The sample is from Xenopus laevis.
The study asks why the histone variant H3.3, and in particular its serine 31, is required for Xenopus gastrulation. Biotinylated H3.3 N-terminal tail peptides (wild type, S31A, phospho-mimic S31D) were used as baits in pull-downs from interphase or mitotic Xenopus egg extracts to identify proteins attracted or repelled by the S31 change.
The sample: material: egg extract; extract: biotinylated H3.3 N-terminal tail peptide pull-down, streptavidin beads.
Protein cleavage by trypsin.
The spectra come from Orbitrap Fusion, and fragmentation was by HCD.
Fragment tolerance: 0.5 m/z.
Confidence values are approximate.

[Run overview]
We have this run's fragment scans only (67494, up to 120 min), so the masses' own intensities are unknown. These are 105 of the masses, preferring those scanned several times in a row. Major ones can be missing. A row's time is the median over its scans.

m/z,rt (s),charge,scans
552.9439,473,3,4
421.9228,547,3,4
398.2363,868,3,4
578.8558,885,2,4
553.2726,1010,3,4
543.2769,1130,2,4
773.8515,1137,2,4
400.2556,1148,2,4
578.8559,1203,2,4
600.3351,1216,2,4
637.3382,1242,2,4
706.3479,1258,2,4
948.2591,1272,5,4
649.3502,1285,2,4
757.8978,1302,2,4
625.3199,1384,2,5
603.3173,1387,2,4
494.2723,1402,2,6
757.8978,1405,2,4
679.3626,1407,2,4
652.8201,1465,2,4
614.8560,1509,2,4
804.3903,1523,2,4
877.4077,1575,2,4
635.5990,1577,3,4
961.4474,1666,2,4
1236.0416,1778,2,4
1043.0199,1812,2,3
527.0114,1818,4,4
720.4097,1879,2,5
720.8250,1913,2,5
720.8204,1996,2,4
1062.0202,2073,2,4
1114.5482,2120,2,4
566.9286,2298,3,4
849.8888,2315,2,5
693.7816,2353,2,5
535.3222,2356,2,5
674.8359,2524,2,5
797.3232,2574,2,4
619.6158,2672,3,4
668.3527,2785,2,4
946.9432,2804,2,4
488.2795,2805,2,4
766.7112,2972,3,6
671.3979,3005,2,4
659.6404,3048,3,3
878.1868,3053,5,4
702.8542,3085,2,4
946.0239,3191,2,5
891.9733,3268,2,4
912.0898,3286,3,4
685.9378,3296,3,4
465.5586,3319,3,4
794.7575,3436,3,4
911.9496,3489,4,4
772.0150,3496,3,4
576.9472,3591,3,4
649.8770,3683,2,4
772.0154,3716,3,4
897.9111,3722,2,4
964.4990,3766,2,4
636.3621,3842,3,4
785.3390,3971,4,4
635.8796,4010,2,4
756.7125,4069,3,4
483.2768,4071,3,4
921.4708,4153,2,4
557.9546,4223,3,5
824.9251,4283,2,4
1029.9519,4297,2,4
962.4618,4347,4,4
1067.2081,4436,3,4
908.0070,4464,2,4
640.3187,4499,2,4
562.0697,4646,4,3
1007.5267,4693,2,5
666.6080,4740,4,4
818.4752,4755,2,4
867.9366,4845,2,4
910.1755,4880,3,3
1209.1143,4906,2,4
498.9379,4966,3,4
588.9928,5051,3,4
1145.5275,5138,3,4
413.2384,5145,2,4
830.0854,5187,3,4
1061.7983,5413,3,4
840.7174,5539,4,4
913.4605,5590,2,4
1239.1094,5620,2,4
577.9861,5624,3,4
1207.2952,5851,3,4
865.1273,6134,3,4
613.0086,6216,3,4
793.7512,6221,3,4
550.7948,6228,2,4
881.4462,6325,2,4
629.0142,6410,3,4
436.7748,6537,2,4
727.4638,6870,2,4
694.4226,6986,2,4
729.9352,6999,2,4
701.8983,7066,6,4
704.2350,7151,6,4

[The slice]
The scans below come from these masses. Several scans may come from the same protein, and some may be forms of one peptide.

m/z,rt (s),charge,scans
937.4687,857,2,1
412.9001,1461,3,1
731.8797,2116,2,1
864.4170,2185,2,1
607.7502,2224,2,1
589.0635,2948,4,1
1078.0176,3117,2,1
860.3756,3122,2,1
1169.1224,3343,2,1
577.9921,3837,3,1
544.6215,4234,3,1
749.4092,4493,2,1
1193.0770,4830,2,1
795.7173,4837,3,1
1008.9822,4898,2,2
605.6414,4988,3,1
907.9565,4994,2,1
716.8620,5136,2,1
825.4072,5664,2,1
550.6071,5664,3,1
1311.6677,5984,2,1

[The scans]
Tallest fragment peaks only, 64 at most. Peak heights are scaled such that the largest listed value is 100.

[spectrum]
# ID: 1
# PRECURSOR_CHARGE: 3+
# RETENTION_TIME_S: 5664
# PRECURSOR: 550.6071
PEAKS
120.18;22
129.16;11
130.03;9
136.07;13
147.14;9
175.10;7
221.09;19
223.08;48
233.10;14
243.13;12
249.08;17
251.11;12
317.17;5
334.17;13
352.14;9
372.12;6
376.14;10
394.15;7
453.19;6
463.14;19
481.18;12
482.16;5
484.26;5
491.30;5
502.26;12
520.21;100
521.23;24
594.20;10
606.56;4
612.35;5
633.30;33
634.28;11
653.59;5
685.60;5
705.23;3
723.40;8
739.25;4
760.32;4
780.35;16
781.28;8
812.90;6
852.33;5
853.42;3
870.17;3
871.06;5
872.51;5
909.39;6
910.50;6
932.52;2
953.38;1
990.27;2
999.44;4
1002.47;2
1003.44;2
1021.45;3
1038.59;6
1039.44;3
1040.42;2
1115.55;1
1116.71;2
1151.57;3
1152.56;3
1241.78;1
Match: SYTFLEEFLGSTQK
Est. probability: 0.99
Also possible: nothing close
Marked peaks:
m/z 120.18: immonium F
m/z 136.07: immonium Y
m/z 147.14: y(1)
m/z 223.08: a(2)
m/z 233.10: b(2)-H2O
m/z 251.11: b(2)
m/z 317.17: y(6)++
m/z 334.17: b(3)-H2O
m/z 352.14: b(3)
m/z 376.14: y(3)
m/z 463.14: y(4)
m/z 481.18: b(4)-H2O
m/z 482.16: b(4)-H2O iso1
m/z 502.26: y(5)-H2O
m/z 520.21: y(5)
m/z 521.23: y(5) iso1
m/z 594.20: b(5)-H2O or b(10)++
m/z 612.35: b(5)
m/z 633.30: y(6)
m/z 634.28: y(6) iso1
m/z 780.35: y(7)
m/z 781.28: y(7) iso1
m/z 852.33: b(7)-H2O
m/z 909.39: y(8)
m/z 999.44: b(8)-H2O
m/z 1021.45: y(9)-NH3
m/z 1038.59: y(9)
m/z 1039.44: y(9) iso1
m/z 1151.57: y(10)

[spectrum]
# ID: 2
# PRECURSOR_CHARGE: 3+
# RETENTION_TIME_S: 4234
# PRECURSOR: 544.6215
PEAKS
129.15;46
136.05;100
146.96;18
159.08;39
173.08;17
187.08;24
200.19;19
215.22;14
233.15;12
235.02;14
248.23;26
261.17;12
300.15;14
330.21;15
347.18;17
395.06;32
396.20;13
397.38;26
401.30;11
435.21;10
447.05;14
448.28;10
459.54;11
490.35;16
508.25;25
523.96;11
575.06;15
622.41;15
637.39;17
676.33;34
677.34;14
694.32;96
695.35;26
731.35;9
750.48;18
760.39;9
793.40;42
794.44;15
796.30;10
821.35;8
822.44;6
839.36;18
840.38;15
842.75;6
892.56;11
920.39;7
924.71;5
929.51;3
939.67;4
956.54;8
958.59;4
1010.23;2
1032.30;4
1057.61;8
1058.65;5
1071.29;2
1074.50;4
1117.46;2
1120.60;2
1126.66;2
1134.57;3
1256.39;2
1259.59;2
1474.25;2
Match: AKFPMTYVGELFTK
Est. probability: 0.99
Also possible: nothing close
Marked peaks:
m/z 129.15: y(1)-H2O
m/z 136.05: immonium Y
m/z 146.96: y(1)
m/z 200.19: b(2)
m/z 248.23: y(2)
m/z 330.21: b(3)-NH3
m/z 347.18: b(3)
m/z 395.06: y(3)
m/z 397.38: y(7)++
m/z 490.35: y(4)-H2O
m/z 508.25: y(4)
m/z 575.06: b(5)
m/z 637.39: y(5)
m/z 676.33: b(6)
m/z 677.34: b(6) iso1
m/z 694.32: y(6)
m/z 695.35: y(6) iso1
m/z 793.40: y(7)
m/z 794.44: y(7) iso1
m/z 821.35: b(7)-H2O
m/z 839.36: b(7)
m/z 920.39: b(8)-H2O
m/z 956.54: y(8)
m/z 1057.61: y(9)
m/z 1058.65: y(9) iso1

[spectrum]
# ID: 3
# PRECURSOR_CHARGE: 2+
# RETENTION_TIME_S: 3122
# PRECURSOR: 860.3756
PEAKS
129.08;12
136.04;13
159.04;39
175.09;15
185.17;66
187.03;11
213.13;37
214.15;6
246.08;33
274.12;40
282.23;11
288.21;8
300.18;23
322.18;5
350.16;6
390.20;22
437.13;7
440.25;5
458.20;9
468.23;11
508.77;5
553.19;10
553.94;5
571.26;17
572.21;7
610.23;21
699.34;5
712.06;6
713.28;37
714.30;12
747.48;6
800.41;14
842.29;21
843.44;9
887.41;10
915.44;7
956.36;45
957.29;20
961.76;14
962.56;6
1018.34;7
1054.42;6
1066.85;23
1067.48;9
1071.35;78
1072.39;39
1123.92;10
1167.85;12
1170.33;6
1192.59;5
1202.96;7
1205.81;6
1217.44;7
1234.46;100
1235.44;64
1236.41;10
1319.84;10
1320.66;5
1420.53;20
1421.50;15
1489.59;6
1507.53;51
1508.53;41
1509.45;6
Match: LVSWYDNECGYSQR
Est. probability: 0.99
Also possible: nothing close
Marked peaks:
m/z 136.04: immonium Y
m/z 159.04: immonium W
m/z 175.09: y(1)
m/z 185.17: a(2)
m/z 213.13: b(2)
m/z 282.23: b(3)-H2O
m/z 300.18: b(3)
m/z 390.20: y(3)
m/z 458.20: a(4)
m/z 468.23: b(4)-H2O
m/z 553.19: y(4)
m/z 610.23: y(5)
m/z 713.28: y(6)
m/z 714.30: y(6) iso1
m/z 842.29: y(7)
m/z 843.44: y(7) iso1
m/z 956.36: y(8)
m/z 957.29: y(8) iso1
m/z 1054.42: y(9)-NH3
m/z 1071.35: y(9)
m/z 1072.39: y(9) iso1
m/z 1217.44: y(10)-NH3
m/z 1234.46: y(10)
m/z 1235.44: y(10) iso1
m/z 1420.53: y(11)
m/z 1421.50: y(11) iso1
m/z 1489.59: y(12)-H2O
m/z 1507.53: y(12)
m/z 1508.53: y(12) iso1

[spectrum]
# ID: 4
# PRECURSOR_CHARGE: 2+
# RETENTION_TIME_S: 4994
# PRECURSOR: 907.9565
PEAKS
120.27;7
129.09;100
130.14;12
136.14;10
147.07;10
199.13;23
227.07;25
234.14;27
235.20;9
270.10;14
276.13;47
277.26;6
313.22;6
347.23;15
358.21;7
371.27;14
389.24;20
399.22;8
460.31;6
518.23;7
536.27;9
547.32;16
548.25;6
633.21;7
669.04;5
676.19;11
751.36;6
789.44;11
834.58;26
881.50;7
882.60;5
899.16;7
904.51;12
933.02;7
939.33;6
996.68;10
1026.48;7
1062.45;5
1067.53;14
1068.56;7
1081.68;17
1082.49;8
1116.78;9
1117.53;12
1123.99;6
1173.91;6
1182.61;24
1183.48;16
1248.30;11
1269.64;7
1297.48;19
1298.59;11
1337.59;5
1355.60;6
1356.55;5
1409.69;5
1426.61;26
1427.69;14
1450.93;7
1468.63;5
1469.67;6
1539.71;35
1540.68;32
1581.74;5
Match: FKLEDDYDLESLLSK
Est. probability: 0.99
Also possible: nothing close
Marked peaks:
m/z 129.09: y(1)-H2O
m/z 136.14: immonium Y
m/z 147.07: y(1)
m/z 234.14: y(2)
m/z 276.13: b(2)
m/z 347.23: y(3)
m/z 371.27: b(3)-H2O
m/z 389.24: b(3)
m/z 460.31: y(4)
m/z 518.23: b(4)
m/z 547.32: y(5)
m/z 548.25: y(5) iso1
m/z 633.21: b(5)
m/z 676.19: y(6)
m/z 789.44: y(7)
m/z 834.58: y(14)++
m/z 899.16: prec-H2O++
m/z 904.51: y(8)
m/z 1026.48: b(8)
m/z 1067.53: y(9)
m/z 1068.56: y(9) iso1
m/z 1182.61: y(10)
m/z 1183.48: y(10) iso1
m/z 1297.48: y(11)
m/z 1298.59: y(11) iso1
m/z 1337.59: b(11)-H2O
m/z 1355.60: b(11)
m/z 1356.55: b(11) iso1
m/z 1409.69: y(12)-NH3
m/z 1426.61: y(12)
m/z 1427.69: y(12) iso1
m/z 1468.63: b(12)
m/z 1469.67: b(12) iso1
m/z 1539.71: y(13)
m/z 1540.68: y(13) iso1
m/z 1581.74: b(13)

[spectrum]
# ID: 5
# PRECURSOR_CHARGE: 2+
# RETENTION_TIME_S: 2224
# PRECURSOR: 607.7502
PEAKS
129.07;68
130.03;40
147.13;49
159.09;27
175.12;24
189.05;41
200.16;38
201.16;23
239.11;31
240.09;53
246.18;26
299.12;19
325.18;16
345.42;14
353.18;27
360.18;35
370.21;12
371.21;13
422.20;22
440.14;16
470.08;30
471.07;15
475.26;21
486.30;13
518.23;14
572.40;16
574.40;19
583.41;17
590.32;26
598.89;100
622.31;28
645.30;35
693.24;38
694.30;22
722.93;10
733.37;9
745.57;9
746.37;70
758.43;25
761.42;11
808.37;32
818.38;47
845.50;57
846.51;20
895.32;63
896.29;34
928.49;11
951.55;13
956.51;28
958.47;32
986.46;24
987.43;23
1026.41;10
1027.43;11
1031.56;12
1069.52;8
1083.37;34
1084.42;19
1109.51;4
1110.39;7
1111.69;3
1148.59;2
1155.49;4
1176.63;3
Match: MGMSDAFDQGR
Est. probability: 0.99
Also possible: nothing close
Marked peaks:
m/z 175.12: y(1)
m/z 189.05: b(2)
m/z 360.18: y(3)
m/z 475.26: y(4)
m/z 598.89: prec-H2O++
m/z 622.31: y(5)
m/z 693.24: y(6)
m/z 694.30: y(6) iso1
m/z 808.37: y(7)
m/z 895.32: y(8)
m/z 896.29: y(8) iso1
m/z 1026.41: y(9)
m/z 1083.37: y(10)
m/z 1084.42: y(10) iso1

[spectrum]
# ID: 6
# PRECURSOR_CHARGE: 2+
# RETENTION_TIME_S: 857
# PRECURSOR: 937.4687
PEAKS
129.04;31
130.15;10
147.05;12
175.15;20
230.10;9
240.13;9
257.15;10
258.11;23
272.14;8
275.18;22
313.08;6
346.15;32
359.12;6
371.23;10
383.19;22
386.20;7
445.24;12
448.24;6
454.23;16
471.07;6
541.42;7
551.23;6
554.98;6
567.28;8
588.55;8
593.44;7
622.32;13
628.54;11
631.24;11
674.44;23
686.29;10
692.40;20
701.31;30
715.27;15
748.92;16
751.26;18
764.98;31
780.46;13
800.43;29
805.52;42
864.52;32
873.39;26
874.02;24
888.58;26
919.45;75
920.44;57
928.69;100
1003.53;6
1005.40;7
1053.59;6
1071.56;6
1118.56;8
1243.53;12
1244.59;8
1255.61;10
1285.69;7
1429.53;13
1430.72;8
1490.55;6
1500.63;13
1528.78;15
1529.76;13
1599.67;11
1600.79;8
Match: KAEESRGEINEWVAQK
Est. probability: 0.90
Also possible: nothing close
Marked peaks:
m/z 129.04: y(1)-H2O
m/z 147.05: y(1)
m/z 257.15: y(2)-H2O
m/z 258.11: y(2)-NH3
m/z 275.18: y(2)
m/z 346.15: y(3)
m/z 445.24: y(4)
m/z 622.32: b(11)++
m/z 631.24: y(5)
m/z 701.31: b(6)
m/z 715.27: b(12)++
m/z 764.98: b(13)++
m/z 800.43: b(14)++
m/z 864.52: b(15)++ or y(15)-H2O++
m/z 873.39: y(15)++
m/z 928.69: prec-H2O++
m/z 1243.53: b(11)
m/z 1244.59: b(11) iso1
m/z 1429.53: b(12)
m/z 1430.72: b(12) iso1
m/z 1528.78: b(13)
m/z 1529.76: b(13) iso1
m/z 1599.67: b(14)
m/z 1600.79: b(14) iso1

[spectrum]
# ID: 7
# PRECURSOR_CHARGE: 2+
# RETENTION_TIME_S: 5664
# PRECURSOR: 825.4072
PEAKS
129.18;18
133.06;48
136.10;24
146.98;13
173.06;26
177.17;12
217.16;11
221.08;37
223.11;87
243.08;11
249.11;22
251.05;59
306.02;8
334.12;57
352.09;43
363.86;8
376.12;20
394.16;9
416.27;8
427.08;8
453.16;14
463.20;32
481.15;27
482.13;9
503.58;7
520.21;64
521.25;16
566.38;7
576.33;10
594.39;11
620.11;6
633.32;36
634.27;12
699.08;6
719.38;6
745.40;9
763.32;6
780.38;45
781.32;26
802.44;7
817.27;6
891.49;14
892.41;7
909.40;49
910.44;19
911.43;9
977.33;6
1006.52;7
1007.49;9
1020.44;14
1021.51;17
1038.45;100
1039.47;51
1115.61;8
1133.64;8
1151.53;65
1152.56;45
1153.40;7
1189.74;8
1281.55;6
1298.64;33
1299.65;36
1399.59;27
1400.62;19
The same neutral mass as scan 1, at another charge and at about the same time. The peaks in common include scan 1's y(3), y(4), y(5), y(6), y(7), y(8), y(9) and y(10).
Match: SYTFLEEFLGSTQK
Est. probability: 0.99
Also possible: nothing close
Marked peaks:
m/z 136.10: immonium Y
m/z 146.98: y(1)
m/z 223.11: a(2)
m/z 251.05: b(2)
m/z 334.12: b(3)-H2O
m/z 352.09: b(3)
m/z 376.12: y(3)
m/z 463.20: y(4)
m/z 481.15: b(4)-H2O
m/z 482.13: b(4)-H2O iso1
m/z 520.21: y(5)
m/z 521.25: y(5) iso1
m/z 576.33: y(10)++
m/z 633.32: y(6)
m/z 634.27: y(6) iso1
m/z 763.32: y(7)-NH3
m/z 780.38: y(7)
m/z 781.32: y(7) iso1
m/z 891.49: y(8)-H2O
m/z 909.40: y(8)
m/z 910.44: y(8) iso1
m/z 1020.44: y(9)-H2O
m/z 1021.51: y(9)-NH3
m/z 1038.45: y(9)
m/z 1039.47: y(9) iso1
m/z 1151.53: y(10)
m/z 1152.56: y(10) iso1
m/z 1281.55: y(11)-NH3
m/z 1298.64: y(11)
m/z 1399.59: y(12)
m/z 1400.62: y(12) iso1

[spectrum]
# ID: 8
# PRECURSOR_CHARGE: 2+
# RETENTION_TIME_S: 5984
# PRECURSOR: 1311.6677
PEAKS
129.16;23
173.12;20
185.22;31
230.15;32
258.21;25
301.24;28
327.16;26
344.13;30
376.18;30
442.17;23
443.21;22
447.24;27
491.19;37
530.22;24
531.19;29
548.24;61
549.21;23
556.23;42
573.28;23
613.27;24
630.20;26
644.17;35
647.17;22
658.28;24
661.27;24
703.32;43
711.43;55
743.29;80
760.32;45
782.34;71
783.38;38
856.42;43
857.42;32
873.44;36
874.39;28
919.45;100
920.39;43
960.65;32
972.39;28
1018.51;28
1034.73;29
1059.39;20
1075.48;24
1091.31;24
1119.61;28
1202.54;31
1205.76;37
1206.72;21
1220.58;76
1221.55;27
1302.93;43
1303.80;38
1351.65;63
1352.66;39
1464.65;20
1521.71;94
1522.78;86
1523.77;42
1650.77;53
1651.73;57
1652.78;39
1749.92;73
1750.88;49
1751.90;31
Match: VINDNFGIVEGLMTTVHAYTATQK
Est. probability: 0.99
Also possible: nothing close
Marked peaks:
m/z 129.16: y(1)-H2O
m/z 185.22: a(2)
m/z 258.21: y(2)-NH3
m/z 327.16: b(3)
m/z 376.18: y(3)
m/z 442.17: b(4)
m/z 447.24: y(4)
m/z 530.22: y(5)-H2O
m/z 531.19: y(5)-NH3
m/z 548.24: y(5)
m/z 549.21: y(5) iso1
m/z 556.23: b(5)
m/z 703.32: b(6)
m/z 711.43: y(6)
m/z 743.29: b(7)-NH3
m/z 760.32: b(7)
m/z 782.34: y(7)
m/z 783.38: y(7) iso1
m/z 856.42: b(8)-NH3
m/z 873.44: b(8)
m/z 919.45: y(8)
m/z 920.39: y(8) iso1
m/z 960.65: y(18)++
m/z 972.39: b(9)
m/z 1018.51: y(9)
m/z 1091.31: y(20)++
m/z 1119.61: y(10)
m/z 1205.76: y(22)++
m/z 1220.58: y(11)
m/z 1221.55: y(11) iso1
m/z 1302.93: prec-H2O++
m/z 1351.65: y(12)
m/z 1352.66: y(12) iso1
m/z 1464.65: y(13)
m/z 1521.71: y(14)
m/z 1522.78: y(14) iso1
m/z 1650.77: y(15)
m/z 1651.73: y(15) iso1
m/z 1749.92: y(16)
m/z 1750.88: y(16) iso1

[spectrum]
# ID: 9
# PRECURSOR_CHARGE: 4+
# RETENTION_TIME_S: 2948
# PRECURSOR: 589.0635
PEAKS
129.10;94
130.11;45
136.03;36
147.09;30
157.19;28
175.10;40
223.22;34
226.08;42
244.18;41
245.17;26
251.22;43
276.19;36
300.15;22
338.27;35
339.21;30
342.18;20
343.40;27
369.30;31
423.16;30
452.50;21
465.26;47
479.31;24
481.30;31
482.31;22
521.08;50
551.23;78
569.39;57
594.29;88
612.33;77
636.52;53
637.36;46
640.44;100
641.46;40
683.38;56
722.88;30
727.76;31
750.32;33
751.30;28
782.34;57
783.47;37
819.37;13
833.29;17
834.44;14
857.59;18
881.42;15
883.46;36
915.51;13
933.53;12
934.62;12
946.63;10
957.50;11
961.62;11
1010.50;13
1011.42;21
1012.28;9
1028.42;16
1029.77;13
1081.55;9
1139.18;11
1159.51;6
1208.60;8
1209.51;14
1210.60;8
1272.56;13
Match: RVIISAPSADAPM[Oxidation]FVVGVNHEK
Est. probability: 0.99
Also possible: nothing close
Marked peaks:
m/z 129.10: a(1) or y(1)-H2O
m/z 147.09: y(1)
m/z 276.19: y(2)
m/z 342.18: y(6)++
m/z 369.30: b(3)
m/z 569.39: b(5)
m/z 640.44: b(6)
m/z 641.46: b(6) iso1
m/z 683.38: y(6)
m/z 782.34: y(7)
m/z 783.47: y(7) iso1
m/z 857.59: y(16)++
m/z 881.42: y(8)
m/z 1010.50: b(10)
m/z 1081.55: b(11)
m/z 1272.56: y(11)

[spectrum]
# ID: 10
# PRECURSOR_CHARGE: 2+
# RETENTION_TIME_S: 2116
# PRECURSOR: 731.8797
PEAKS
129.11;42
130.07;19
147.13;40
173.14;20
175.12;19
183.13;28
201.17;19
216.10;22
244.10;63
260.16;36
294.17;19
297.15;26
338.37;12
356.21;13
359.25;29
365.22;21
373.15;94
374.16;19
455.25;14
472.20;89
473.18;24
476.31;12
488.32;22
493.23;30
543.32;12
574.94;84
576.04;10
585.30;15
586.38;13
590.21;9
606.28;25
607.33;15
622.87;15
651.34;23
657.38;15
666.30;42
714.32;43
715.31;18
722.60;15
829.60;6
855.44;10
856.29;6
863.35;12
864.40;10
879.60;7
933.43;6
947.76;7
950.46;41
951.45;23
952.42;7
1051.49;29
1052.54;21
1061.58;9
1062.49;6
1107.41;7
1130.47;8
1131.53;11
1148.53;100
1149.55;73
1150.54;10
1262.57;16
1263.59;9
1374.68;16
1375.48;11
Match: VTNPTSEQIQAFK
Est. probability: 0.99
Also possible: nothing close
Marked peaks:
m/z 129.11: y(1)-H2O
m/z 147.13: y(1)
m/z 173.14: a(2)
m/z 183.13: b(2)-H2O
m/z 201.17: b(2)
m/z 294.17: y(2)
m/z 297.15: b(3)-H2O
m/z 365.22: y(3)
m/z 493.23: y(4)
m/z 574.94: y(10)++
m/z 606.28: y(5)
m/z 863.35: y(7)
m/z 933.43: y(8)-NH3
m/z 950.46: y(8)
m/z 951.45: y(8) iso1
m/z 1051.49: y(9)
m/z 1052.54: y(9) iso1
m/z 1130.47: y(10)-H2O
m/z 1131.53: y(10)-NH3
m/z 1148.53: y(10)
m/z 1149.55: y(10) iso1
m/z 1262.57: y(11)
m/z 1263.59: y(11) iso1

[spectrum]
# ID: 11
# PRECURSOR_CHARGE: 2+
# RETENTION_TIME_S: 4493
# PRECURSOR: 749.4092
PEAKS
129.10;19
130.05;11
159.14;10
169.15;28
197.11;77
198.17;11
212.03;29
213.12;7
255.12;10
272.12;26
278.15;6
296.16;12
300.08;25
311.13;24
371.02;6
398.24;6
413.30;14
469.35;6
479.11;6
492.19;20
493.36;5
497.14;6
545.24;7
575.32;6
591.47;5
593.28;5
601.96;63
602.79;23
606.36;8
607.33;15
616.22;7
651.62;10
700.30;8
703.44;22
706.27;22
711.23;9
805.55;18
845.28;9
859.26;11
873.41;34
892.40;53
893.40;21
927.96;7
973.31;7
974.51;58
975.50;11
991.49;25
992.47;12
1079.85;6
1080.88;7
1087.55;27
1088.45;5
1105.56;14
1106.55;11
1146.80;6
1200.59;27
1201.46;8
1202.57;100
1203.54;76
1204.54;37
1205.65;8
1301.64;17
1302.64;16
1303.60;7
Match: VPVPNVSVVDLTCR
Est. probability: 0.99
Also possible: nothing close
Marked peaks:
m/z 169.15: a(2)
m/z 197.11: b(2)
m/z 296.16: b(3)
m/z 479.11: a(5)
m/z 492.19: y(4)
m/z 493.36: y(4) iso1
m/z 601.96: y(11)++
m/z 606.36: b(6)
m/z 607.33: y(5)
m/z 651.62: y(12)++
m/z 700.30: y(13)++
m/z 706.27: y(6)
m/z 805.55: y(7)
m/z 873.41: b(9)-H2O
m/z 892.40: y(8)
m/z 893.40: y(8) iso1
m/z 991.49: y(9)
m/z 992.47: y(9) iso1
m/z 1087.55: y(10)-H2O
m/z 1105.56: y(10)
m/z 1106.55: y(10) iso1
m/z 1202.57: y(11)
m/z 1203.54: y(11) iso1
m/z 1301.64: y(12)
m/z 1302.64: y(12) iso1

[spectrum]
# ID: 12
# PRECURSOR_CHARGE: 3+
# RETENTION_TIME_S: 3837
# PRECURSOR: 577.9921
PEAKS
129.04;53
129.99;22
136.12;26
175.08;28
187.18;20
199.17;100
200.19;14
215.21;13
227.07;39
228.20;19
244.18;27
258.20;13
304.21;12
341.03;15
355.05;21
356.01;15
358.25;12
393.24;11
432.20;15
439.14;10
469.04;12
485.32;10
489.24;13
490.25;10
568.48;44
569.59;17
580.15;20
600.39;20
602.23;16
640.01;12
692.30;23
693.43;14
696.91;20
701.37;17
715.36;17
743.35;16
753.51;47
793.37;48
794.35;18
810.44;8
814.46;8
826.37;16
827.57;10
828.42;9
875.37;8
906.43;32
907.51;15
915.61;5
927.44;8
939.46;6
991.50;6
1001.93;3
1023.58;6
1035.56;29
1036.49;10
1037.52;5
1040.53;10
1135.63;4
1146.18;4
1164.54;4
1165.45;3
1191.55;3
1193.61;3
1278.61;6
Match: LIINDKEITIFQER
Est. probability: 0.99
Also possible: nothing close
Marked peaks:
m/z 175.08: y(1)
m/z 199.17: a(2)
m/z 227.07: b(2)
m/z 304.21: y(2)
m/z 432.20: y(3)
m/z 568.48: b(10)-H2O++
m/z 640.01: y(10)++
m/z 692.30: y(5)
m/z 693.43: y(5) iso1
m/z 696.91: y(11)++
m/z 715.36: b(12)++
m/z 753.51: y(12)++
m/z 793.37: y(6)
m/z 794.35: y(6) iso1
m/z 810.44: y(13)++
m/z 826.37: b(7)
m/z 906.43: y(7)
m/z 907.51: y(7) iso1
m/z 939.46: b(8)
m/z 1023.58: b(9)-NH3
m/z 1035.56: y(8)
m/z 1036.49: y(8) iso1
m/z 1040.53: b(9)
m/z 1135.63: b(10)-H2O
m/z 1278.61: y(10)

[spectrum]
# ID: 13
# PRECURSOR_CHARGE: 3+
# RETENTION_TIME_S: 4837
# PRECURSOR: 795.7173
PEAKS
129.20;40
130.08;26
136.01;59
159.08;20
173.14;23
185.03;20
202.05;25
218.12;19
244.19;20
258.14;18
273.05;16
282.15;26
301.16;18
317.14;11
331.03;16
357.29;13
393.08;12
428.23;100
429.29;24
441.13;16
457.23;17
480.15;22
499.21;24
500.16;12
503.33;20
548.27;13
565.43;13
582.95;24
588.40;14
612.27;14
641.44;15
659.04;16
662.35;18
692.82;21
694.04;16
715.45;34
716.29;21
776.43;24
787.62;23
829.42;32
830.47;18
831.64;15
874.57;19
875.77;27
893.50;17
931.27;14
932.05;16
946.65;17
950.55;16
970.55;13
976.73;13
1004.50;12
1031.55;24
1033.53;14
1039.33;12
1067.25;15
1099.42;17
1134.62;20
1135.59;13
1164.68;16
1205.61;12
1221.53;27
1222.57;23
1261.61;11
Match: YDNSLTVVSNASCTTNCLAPLAK
Est. probability: 0.99
Also possible: nothing close
Marked peaks:
m/z 129.20: y(1)-H2O
m/z 136.01: immonium Y
m/z 218.12: y(2)
m/z 393.08: b(3)
m/z 428.23: y(4)
m/z 429.29: y(4) iso1
m/z 480.15: b(4)
m/z 499.21: y(5)
m/z 582.95: b(11)++
m/z 612.27: y(6)
m/z 715.45: y(7)
m/z 716.29: y(7) iso1
m/z 829.42: y(8)
m/z 830.47: y(8) iso1
m/z 970.55: b(19)-H2O++
m/z 1031.55: y(10)
m/z 1134.62: y(11)
m/z 1135.59: y(11) iso1
m/z 1164.68: b(11)
m/z 1221.53: y(12)
m/z 1222.57: y(12) iso1

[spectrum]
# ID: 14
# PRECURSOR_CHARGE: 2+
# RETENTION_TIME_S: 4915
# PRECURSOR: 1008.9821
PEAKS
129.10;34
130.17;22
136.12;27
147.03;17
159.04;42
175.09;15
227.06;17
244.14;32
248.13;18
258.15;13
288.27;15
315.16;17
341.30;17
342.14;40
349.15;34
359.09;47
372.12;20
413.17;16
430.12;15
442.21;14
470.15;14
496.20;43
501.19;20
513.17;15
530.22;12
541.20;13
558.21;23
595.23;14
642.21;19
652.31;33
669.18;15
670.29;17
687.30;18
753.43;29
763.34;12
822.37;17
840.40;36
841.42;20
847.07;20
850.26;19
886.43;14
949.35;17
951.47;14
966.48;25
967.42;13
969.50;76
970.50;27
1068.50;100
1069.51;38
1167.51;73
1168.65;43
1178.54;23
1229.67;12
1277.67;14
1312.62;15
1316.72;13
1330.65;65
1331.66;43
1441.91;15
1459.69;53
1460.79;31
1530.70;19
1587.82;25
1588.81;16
Match: WGDAGAEYVVESTGVFTTK
Est. probability: 0.99
Also possible: nothing close
Marked peaks:
m/z 129.10: y(1)-H2O
m/z 136.12: immonium Y
m/z 147.03: y(1)
m/z 227.06: b(2)-NH3
m/z 244.14: b(2)
m/z 248.13: y(2)
m/z 349.15: y(3)
m/z 359.09: b(3)
m/z 430.12: b(4)
m/z 470.15: b(5)-NH3
m/z 496.20: y(4)
m/z 530.22: a(6)
m/z 541.20: b(6)-NH3
m/z 558.21: b(6)
m/z 595.23: y(5)
m/z 652.31: y(6)
m/z 669.18: b(7)-H2O
m/z 687.30: b(7)
m/z 753.43: y(7)
m/z 822.37: y(8)-H2O or a(8)
m/z 840.40: y(8)
m/z 841.42: y(8) iso1
m/z 850.26: b(8)
m/z 949.35: b(9)
m/z 951.47: y(9)-H2O
m/z 969.50: y(9)
m/z 970.50: y(9) iso1
m/z 1068.50: y(10)
m/z 1069.51: y(10) iso1
m/z 1167.51: y(11)
m/z 1168.65: y(11) iso1
m/z 1312.62: y(12)-H2O
m/z 1330.65: y(12)
m/z 1331.66: y(12) iso1
m/z 1459.69: y(13)
m/z 1460.79: y(13) iso1
m/z 1530.70: y(14)
m/z 1587.82: y(15)
m/z 1588.81: y(15) iso1

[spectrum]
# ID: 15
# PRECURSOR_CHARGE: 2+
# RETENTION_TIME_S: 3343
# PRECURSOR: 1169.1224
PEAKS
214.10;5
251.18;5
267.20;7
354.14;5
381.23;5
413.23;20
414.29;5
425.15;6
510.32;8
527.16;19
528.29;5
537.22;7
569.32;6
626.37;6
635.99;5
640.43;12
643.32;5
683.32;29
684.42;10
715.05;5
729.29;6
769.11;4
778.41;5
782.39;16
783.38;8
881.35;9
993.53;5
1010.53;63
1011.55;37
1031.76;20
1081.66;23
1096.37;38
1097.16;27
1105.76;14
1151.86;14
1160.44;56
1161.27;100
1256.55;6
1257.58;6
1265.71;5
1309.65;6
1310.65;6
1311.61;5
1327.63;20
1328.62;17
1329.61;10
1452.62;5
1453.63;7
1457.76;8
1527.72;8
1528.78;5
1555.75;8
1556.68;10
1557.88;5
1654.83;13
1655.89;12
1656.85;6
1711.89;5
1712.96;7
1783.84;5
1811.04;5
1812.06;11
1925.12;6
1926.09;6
Against scan 9, the neutral mass is about 15.99 Da lighter. Recurring here: scan 9's b(5), b(6), b(10), b(11), y(6), y(7) and y(8). Moved by the same mass: that scan's y(11) to 1256.55.
Match: RVIISAPSADAPMFVVGVNHEK
Est. probability: 0.99
Also possible: nothing close
Marked peaks:
m/z 413.23: y(3)
m/z 414.29: y(3) iso1
m/z 527.16: y(4)
m/z 528.29: y(4) iso1
m/z 569.32: b(5)
m/z 626.37: y(5)
m/z 640.43: b(6)
m/z 683.32: y(6)
m/z 684.42: y(6) iso1
m/z 778.41: b(15)++
m/z 782.39: y(7)
m/z 783.38: y(7) iso1
m/z 881.35: y(8)
m/z 993.53: b(10)-NH3
m/z 1010.53: b(10)
m/z 1011.55: b(10) iso1
m/z 1031.76: b(20)++
m/z 1081.66: b(11)
m/z 1096.37: b(21)++
m/z 1160.44: prec-H2O++
m/z 1256.55: y(11)
m/z 1310.65: y(12)-NH3
m/z 1311.61: y(12)-NH3 iso1
m/z 1327.63: y(12)
m/z 1328.62: y(12) iso1
m/z 1527.72: a(15)
m/z 1555.75: b(15)
m/z 1556.68: b(15) iso1
m/z 1654.83: b(16)
m/z 1655.89: b(16) iso1
m/z 1711.89: b(17)
m/z 1811.04: b(18)
m/z 1925.12: b(19)
m/z 1926.09: b(19) iso1

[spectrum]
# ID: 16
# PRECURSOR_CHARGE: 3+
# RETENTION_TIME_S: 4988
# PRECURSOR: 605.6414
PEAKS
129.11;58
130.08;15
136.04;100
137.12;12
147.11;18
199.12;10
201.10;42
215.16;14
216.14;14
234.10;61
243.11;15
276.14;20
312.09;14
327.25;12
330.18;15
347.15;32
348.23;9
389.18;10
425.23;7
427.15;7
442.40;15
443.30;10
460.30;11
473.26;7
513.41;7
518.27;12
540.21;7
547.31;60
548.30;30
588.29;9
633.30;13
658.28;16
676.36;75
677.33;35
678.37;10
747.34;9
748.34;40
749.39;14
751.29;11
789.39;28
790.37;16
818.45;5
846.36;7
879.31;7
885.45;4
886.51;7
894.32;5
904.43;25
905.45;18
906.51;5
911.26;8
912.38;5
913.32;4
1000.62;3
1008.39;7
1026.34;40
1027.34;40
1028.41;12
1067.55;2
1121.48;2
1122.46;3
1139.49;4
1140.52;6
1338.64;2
The same neutral mass as scan 4, in a different charge state and at about the same time. Shared peaks include that scan's y(2), y(3), y(4), y(5), y(6), y(7), y(8) and y(9).
Match: FKLEDDYDLESLLSK
Est. probability: 0.99
Also possible: nothing close
Marked peaks:
m/z 129.11: y(1)-H2O
m/z 136.04: immonium Y
m/z 147.11: y(1)
m/z 234.10: y(2)
m/z 276.14: b(2)
m/z 330.18: y(3)-NH3
m/z 347.15: y(3)
m/z 389.18: b(3)
m/z 460.30: y(4)
m/z 518.27: b(4)
m/z 547.31: y(5)
m/z 633.30: b(5)
m/z 658.28: y(6)-H2O
m/z 676.36: y(6)
m/z 677.33: y(6) iso1
m/z 748.34: b(6)
m/z 749.39: b(6) iso1
m/z 789.39: y(7)
m/z 790.37: y(7) iso1
m/z 886.51: y(8)-H2O
m/z 894.32: b(7)-NH3
m/z 904.43: y(8)
m/z 905.45: y(8) iso1
m/z 911.26: b(7)
m/z 912.38: b(7) iso1
m/z 1008.39: b(8)-H2O
m/z 1026.34: b(8)
m/z 1067.55: y(9)
m/z 1121.48: b(9)-H2O
m/z 1122.46: b(9)-NH3
m/z 1139.49: b(9)

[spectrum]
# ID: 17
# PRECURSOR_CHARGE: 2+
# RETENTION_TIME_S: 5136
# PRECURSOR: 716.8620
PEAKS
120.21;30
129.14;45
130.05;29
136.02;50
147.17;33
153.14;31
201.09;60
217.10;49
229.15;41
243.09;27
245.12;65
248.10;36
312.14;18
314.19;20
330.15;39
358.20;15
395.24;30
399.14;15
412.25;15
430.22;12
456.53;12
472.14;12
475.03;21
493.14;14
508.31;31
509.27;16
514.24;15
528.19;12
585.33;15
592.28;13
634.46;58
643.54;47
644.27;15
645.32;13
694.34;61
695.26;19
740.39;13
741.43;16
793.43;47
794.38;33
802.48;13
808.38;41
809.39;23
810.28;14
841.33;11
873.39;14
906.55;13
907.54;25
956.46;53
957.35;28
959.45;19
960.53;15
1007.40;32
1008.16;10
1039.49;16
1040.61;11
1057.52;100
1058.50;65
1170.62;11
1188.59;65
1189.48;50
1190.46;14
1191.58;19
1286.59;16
Against scan 2, the neutral mass is about 199.13 Da lighter. Shared peaks include scan 2's y(1), y(2), y(3), y(4), y(6), y(7), y(8) and y(9).
Match: FPMTYVGELFTK
Est. probability: 0.99
Also possible: nothing close
Marked peaks:
m/z 129.14: y(1)-H2O
m/z 136.02: immonium Y
m/z 147.17: y(1)
m/z 217.10: a(2)
m/z 245.12: b(2)
m/z 248.10: y(2)
m/z 358.20: b(3)-H2O
m/z 395.24: y(3)
m/z 508.31: y(4)
m/z 643.54: y(11)++
m/z 694.34: y(6)
m/z 695.26: y(6) iso1
m/z 793.43: y(7)
m/z 956.46: y(8)
m/z 957.35: y(8) iso1
m/z 1039.49: y(9)-H2O
m/z 1040.61: y(9)-H2O iso1
m/z 1057.52: y(9)
m/z 1058.50: y(9) iso1
m/z 1170.62: y(10)-H2O
m/z 1188.59: y(10)
m/z 1189.48: y(10) iso1
m/z 1286.59: b(11)

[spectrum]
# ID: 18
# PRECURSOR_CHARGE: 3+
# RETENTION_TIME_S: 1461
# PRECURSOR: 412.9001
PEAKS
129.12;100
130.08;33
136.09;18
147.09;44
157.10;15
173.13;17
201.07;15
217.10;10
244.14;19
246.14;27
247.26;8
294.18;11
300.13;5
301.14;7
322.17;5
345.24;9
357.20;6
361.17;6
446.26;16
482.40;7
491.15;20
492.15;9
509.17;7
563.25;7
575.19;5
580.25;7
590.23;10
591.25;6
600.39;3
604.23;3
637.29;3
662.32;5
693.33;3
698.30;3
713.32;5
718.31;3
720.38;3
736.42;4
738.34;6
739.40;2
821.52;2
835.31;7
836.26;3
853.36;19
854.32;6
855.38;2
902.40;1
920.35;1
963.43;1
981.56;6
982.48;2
Match: AALKDYETVVK
Est. probability: 0.99
Also possible: nothing close
Marked peaks:
m/z 129.12: y(1)-H2O
m/z 136.09: immonium Y
m/z 147.09: y(1)
m/z 173.13: y(3)++
m/z 246.14: y(2)
m/z 345.24: y(3)
m/z 446.26: y(4)
m/z 491.15: y(8)++
m/z 662.32: b(6)
m/z 720.38: y(6)-H2O
m/z 738.34: y(6)
m/z 739.40: y(6) iso1
m/z 853.36: y(7)
m/z 854.32: y(7) iso1
m/z 981.56: y(8)
m/z 982.48: y(8) iso1

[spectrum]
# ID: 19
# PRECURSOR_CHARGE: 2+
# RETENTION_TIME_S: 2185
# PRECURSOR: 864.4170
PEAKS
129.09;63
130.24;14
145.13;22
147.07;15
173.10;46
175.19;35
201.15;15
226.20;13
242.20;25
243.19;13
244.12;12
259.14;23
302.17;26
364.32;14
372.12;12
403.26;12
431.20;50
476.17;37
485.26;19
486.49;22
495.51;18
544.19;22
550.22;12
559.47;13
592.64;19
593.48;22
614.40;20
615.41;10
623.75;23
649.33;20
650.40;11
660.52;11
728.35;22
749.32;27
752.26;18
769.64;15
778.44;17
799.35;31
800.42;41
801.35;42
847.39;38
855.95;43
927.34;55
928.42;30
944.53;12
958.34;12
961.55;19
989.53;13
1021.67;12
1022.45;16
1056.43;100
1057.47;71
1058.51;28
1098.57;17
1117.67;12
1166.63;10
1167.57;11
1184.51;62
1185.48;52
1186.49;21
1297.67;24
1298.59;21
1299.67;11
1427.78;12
Match: TAEELKEQANEYFR
Est. probability: 0.99
Also possible: nothing close
Marked peaks:
m/z 145.13: a(2)
m/z 173.10: b(2)
m/z 175.19: y(1)
m/z 302.17: b(3)
m/z 403.26: a(4)
m/z 431.20: b(4)
m/z 485.26: y(3)
m/z 544.19: b(5)
m/z 614.40: y(4)
m/z 615.41: y(4) iso1
m/z 649.33: y(10)++
m/z 728.35: y(5)
m/z 778.44: y(12)++
m/z 799.35: y(6)
m/z 801.35: b(7)
m/z 927.34: y(7)
m/z 928.42: y(7) iso1
m/z 1056.43: y(8)
m/z 1057.47: y(8) iso1
m/z 1167.57: y(9)-NH3
m/z 1184.51: y(9)
m/z 1185.48: y(9) iso1
m/z 1297.67: y(10)
m/z 1298.59: y(10) iso1

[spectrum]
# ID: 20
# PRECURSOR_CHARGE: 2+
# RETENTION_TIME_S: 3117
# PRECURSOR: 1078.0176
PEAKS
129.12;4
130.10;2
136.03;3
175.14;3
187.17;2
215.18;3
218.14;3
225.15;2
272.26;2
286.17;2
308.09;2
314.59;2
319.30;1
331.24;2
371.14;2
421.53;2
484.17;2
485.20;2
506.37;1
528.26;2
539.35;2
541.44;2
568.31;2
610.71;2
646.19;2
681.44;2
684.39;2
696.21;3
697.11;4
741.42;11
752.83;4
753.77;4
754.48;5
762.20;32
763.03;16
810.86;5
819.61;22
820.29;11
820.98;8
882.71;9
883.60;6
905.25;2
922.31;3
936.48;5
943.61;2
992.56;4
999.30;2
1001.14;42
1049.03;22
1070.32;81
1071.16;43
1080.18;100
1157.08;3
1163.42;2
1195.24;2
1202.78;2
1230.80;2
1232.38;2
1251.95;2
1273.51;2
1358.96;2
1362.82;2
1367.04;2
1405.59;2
Match: ADFSGMSGCNDLFLSKVVHK
Est. probability: 0.60
Also possible: nothing close
Marked peaks:
m/z 129.12: y(1)-H2O
m/z 696.21: b(7)
m/z 936.48: b(18)++
m/z 1070.32: y(9)
m/z 1071.16: y(9) iso1

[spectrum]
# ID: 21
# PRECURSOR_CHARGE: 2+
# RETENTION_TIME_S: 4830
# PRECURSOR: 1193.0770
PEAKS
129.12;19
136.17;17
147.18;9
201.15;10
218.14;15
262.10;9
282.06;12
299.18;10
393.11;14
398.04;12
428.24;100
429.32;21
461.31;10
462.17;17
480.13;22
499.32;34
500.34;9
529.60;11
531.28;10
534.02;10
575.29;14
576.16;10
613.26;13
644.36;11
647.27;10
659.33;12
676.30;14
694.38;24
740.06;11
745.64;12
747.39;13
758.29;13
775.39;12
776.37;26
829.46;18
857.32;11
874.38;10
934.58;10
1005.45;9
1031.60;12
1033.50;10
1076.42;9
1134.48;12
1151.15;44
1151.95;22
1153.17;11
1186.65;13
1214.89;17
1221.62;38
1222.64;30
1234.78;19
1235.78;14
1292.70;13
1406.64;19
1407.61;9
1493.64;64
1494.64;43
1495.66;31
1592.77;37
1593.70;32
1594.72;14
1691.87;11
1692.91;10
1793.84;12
The same neutral mass as scan 13, in a different charge state and at about the same time. Recurring here: scan 13's b(4), y(2), y(4), y(5), y(8), y(10), y(11) and y(12).
Match: YDNSLTVVSNASCTTNCLAPLAK
Est. probability: 0.99
Also possible: nothing close
Marked peaks:
m/z 129.12: y(1)-H2O
m/z 147.18: y(1)
m/z 201.15: y(2)-NH3
m/z 218.14: y(2)
m/z 262.10: b(2)-NH3
m/z 393.11: b(3)
m/z 428.24: y(4)
m/z 429.32: y(4) iso1
m/z 462.17: b(4)-H2O
m/z 480.13: b(4)
m/z 499.32: y(5)
m/z 500.34: y(5) iso1
m/z 575.29: b(5)-H2O
m/z 647.27: y(13)++
m/z 676.30: b(6)-H2O
m/z 694.38: b(6)
m/z 747.39: y(15)++
m/z 775.39: b(7)-H2O
m/z 776.37: b(7)-NH3
m/z 829.46: y(8)
m/z 874.38: b(8)-H2O
m/z 1031.60: y(10)
m/z 1076.42: b(10)-NH3
m/z 1134.48: y(11)
m/z 1221.62: y(12)
m/z 1222.64: y(12) iso1
m/z 1292.70: y(13)
m/z 1406.64: y(14)
m/z 1407.61: y(14) iso1
m/z 1493.64: y(15)
m/z 1494.64: y(15) iso1
m/z 1592.77: y(16)
m/z 1593.70: y(16) iso1
m/z 1691.87: y(17)
m/z 1692.91: y(17) iso1

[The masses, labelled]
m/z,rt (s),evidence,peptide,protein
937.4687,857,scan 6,KAEESRGEINEWVAQK,serpinb6.L
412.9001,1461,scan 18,AALKDYETVVK,Serine/threonine-protein phosphatase (A0A974C724)
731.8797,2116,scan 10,VTNPTSEQIQAFK,araf.L
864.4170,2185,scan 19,TAEELKEQANEYFR,Serine/threonine-protein phosphatase (A0A974C724)
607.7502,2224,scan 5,MGMSDAFDQGR,serpinb6.L
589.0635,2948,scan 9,RVIISAPSADAPM[Oxidation]FVVGVNHEK,gapdh.L
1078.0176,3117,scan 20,ADFSGMSGCNDLFLSKVVHK (uncertain),"serpinb6.L, if the peptide is right"
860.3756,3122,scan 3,LVSWYDNECGYSQR,gapdh.L
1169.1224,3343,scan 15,RVIISAPSADAPMFVVGVNHEK,gapdh.L
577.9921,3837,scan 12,LIINDKEITIFQER,gapdh.L
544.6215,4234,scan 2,AKFPMTYVGELFTK,serpinb6.L
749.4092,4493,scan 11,VPVPNVSVVDLTCR,gapdh.L
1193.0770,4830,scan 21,YDNSLTVVSNASCTTNCLAPLAK,gapdh.L
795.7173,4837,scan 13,YDNSLTVVSNASCTTNCLAPLAK,gapdh.L
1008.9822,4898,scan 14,WGDAGAEYVVESTGVFTTK,gapdh.L
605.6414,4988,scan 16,FKLEDDYDLESLLSK,serpinb6.L
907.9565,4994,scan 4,FKLEDDYDLESLLSK,serpinb6.L
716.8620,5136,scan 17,FPMTYVGELFTK,serpinb6.L
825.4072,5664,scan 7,SYTFLEEFLGSTQK,serpinb6.L
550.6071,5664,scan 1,SYTFLEEFLGSTQK,serpinb6.L
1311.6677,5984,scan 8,VINDNFGIVEGLMTTVHAYTATQK,gapdh.L

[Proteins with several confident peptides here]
- Scans 1, 2, 4, 5, 6, 7, 16 and 17: 6 peptides of Leukocyte elastase inhibitor (serpinb6.L, Q7SYX2). These scans cover residues 97-110, 124-139, 202-215 and 276-301 of its 379 residues. Scan 20 may belong here too.
- Scans 3, 8, 9, 11, 12, 13, 14, 15 and 21: 7 peptides of Glyceraldehyde-3-phosphate dehydrogenase (gapdh.L, Q8AY70). These scans cover residues 65-78, 85-103, 116-184, 233-246 and 308-321 of its 333 residues.
- Scans 18 and 19: 2 peptides of Serine/threonine-protein phosphatase (XELAEV_18039051mg, A0A974C724). These scans cover residues 63-76 and 150-160 of its 535 residues.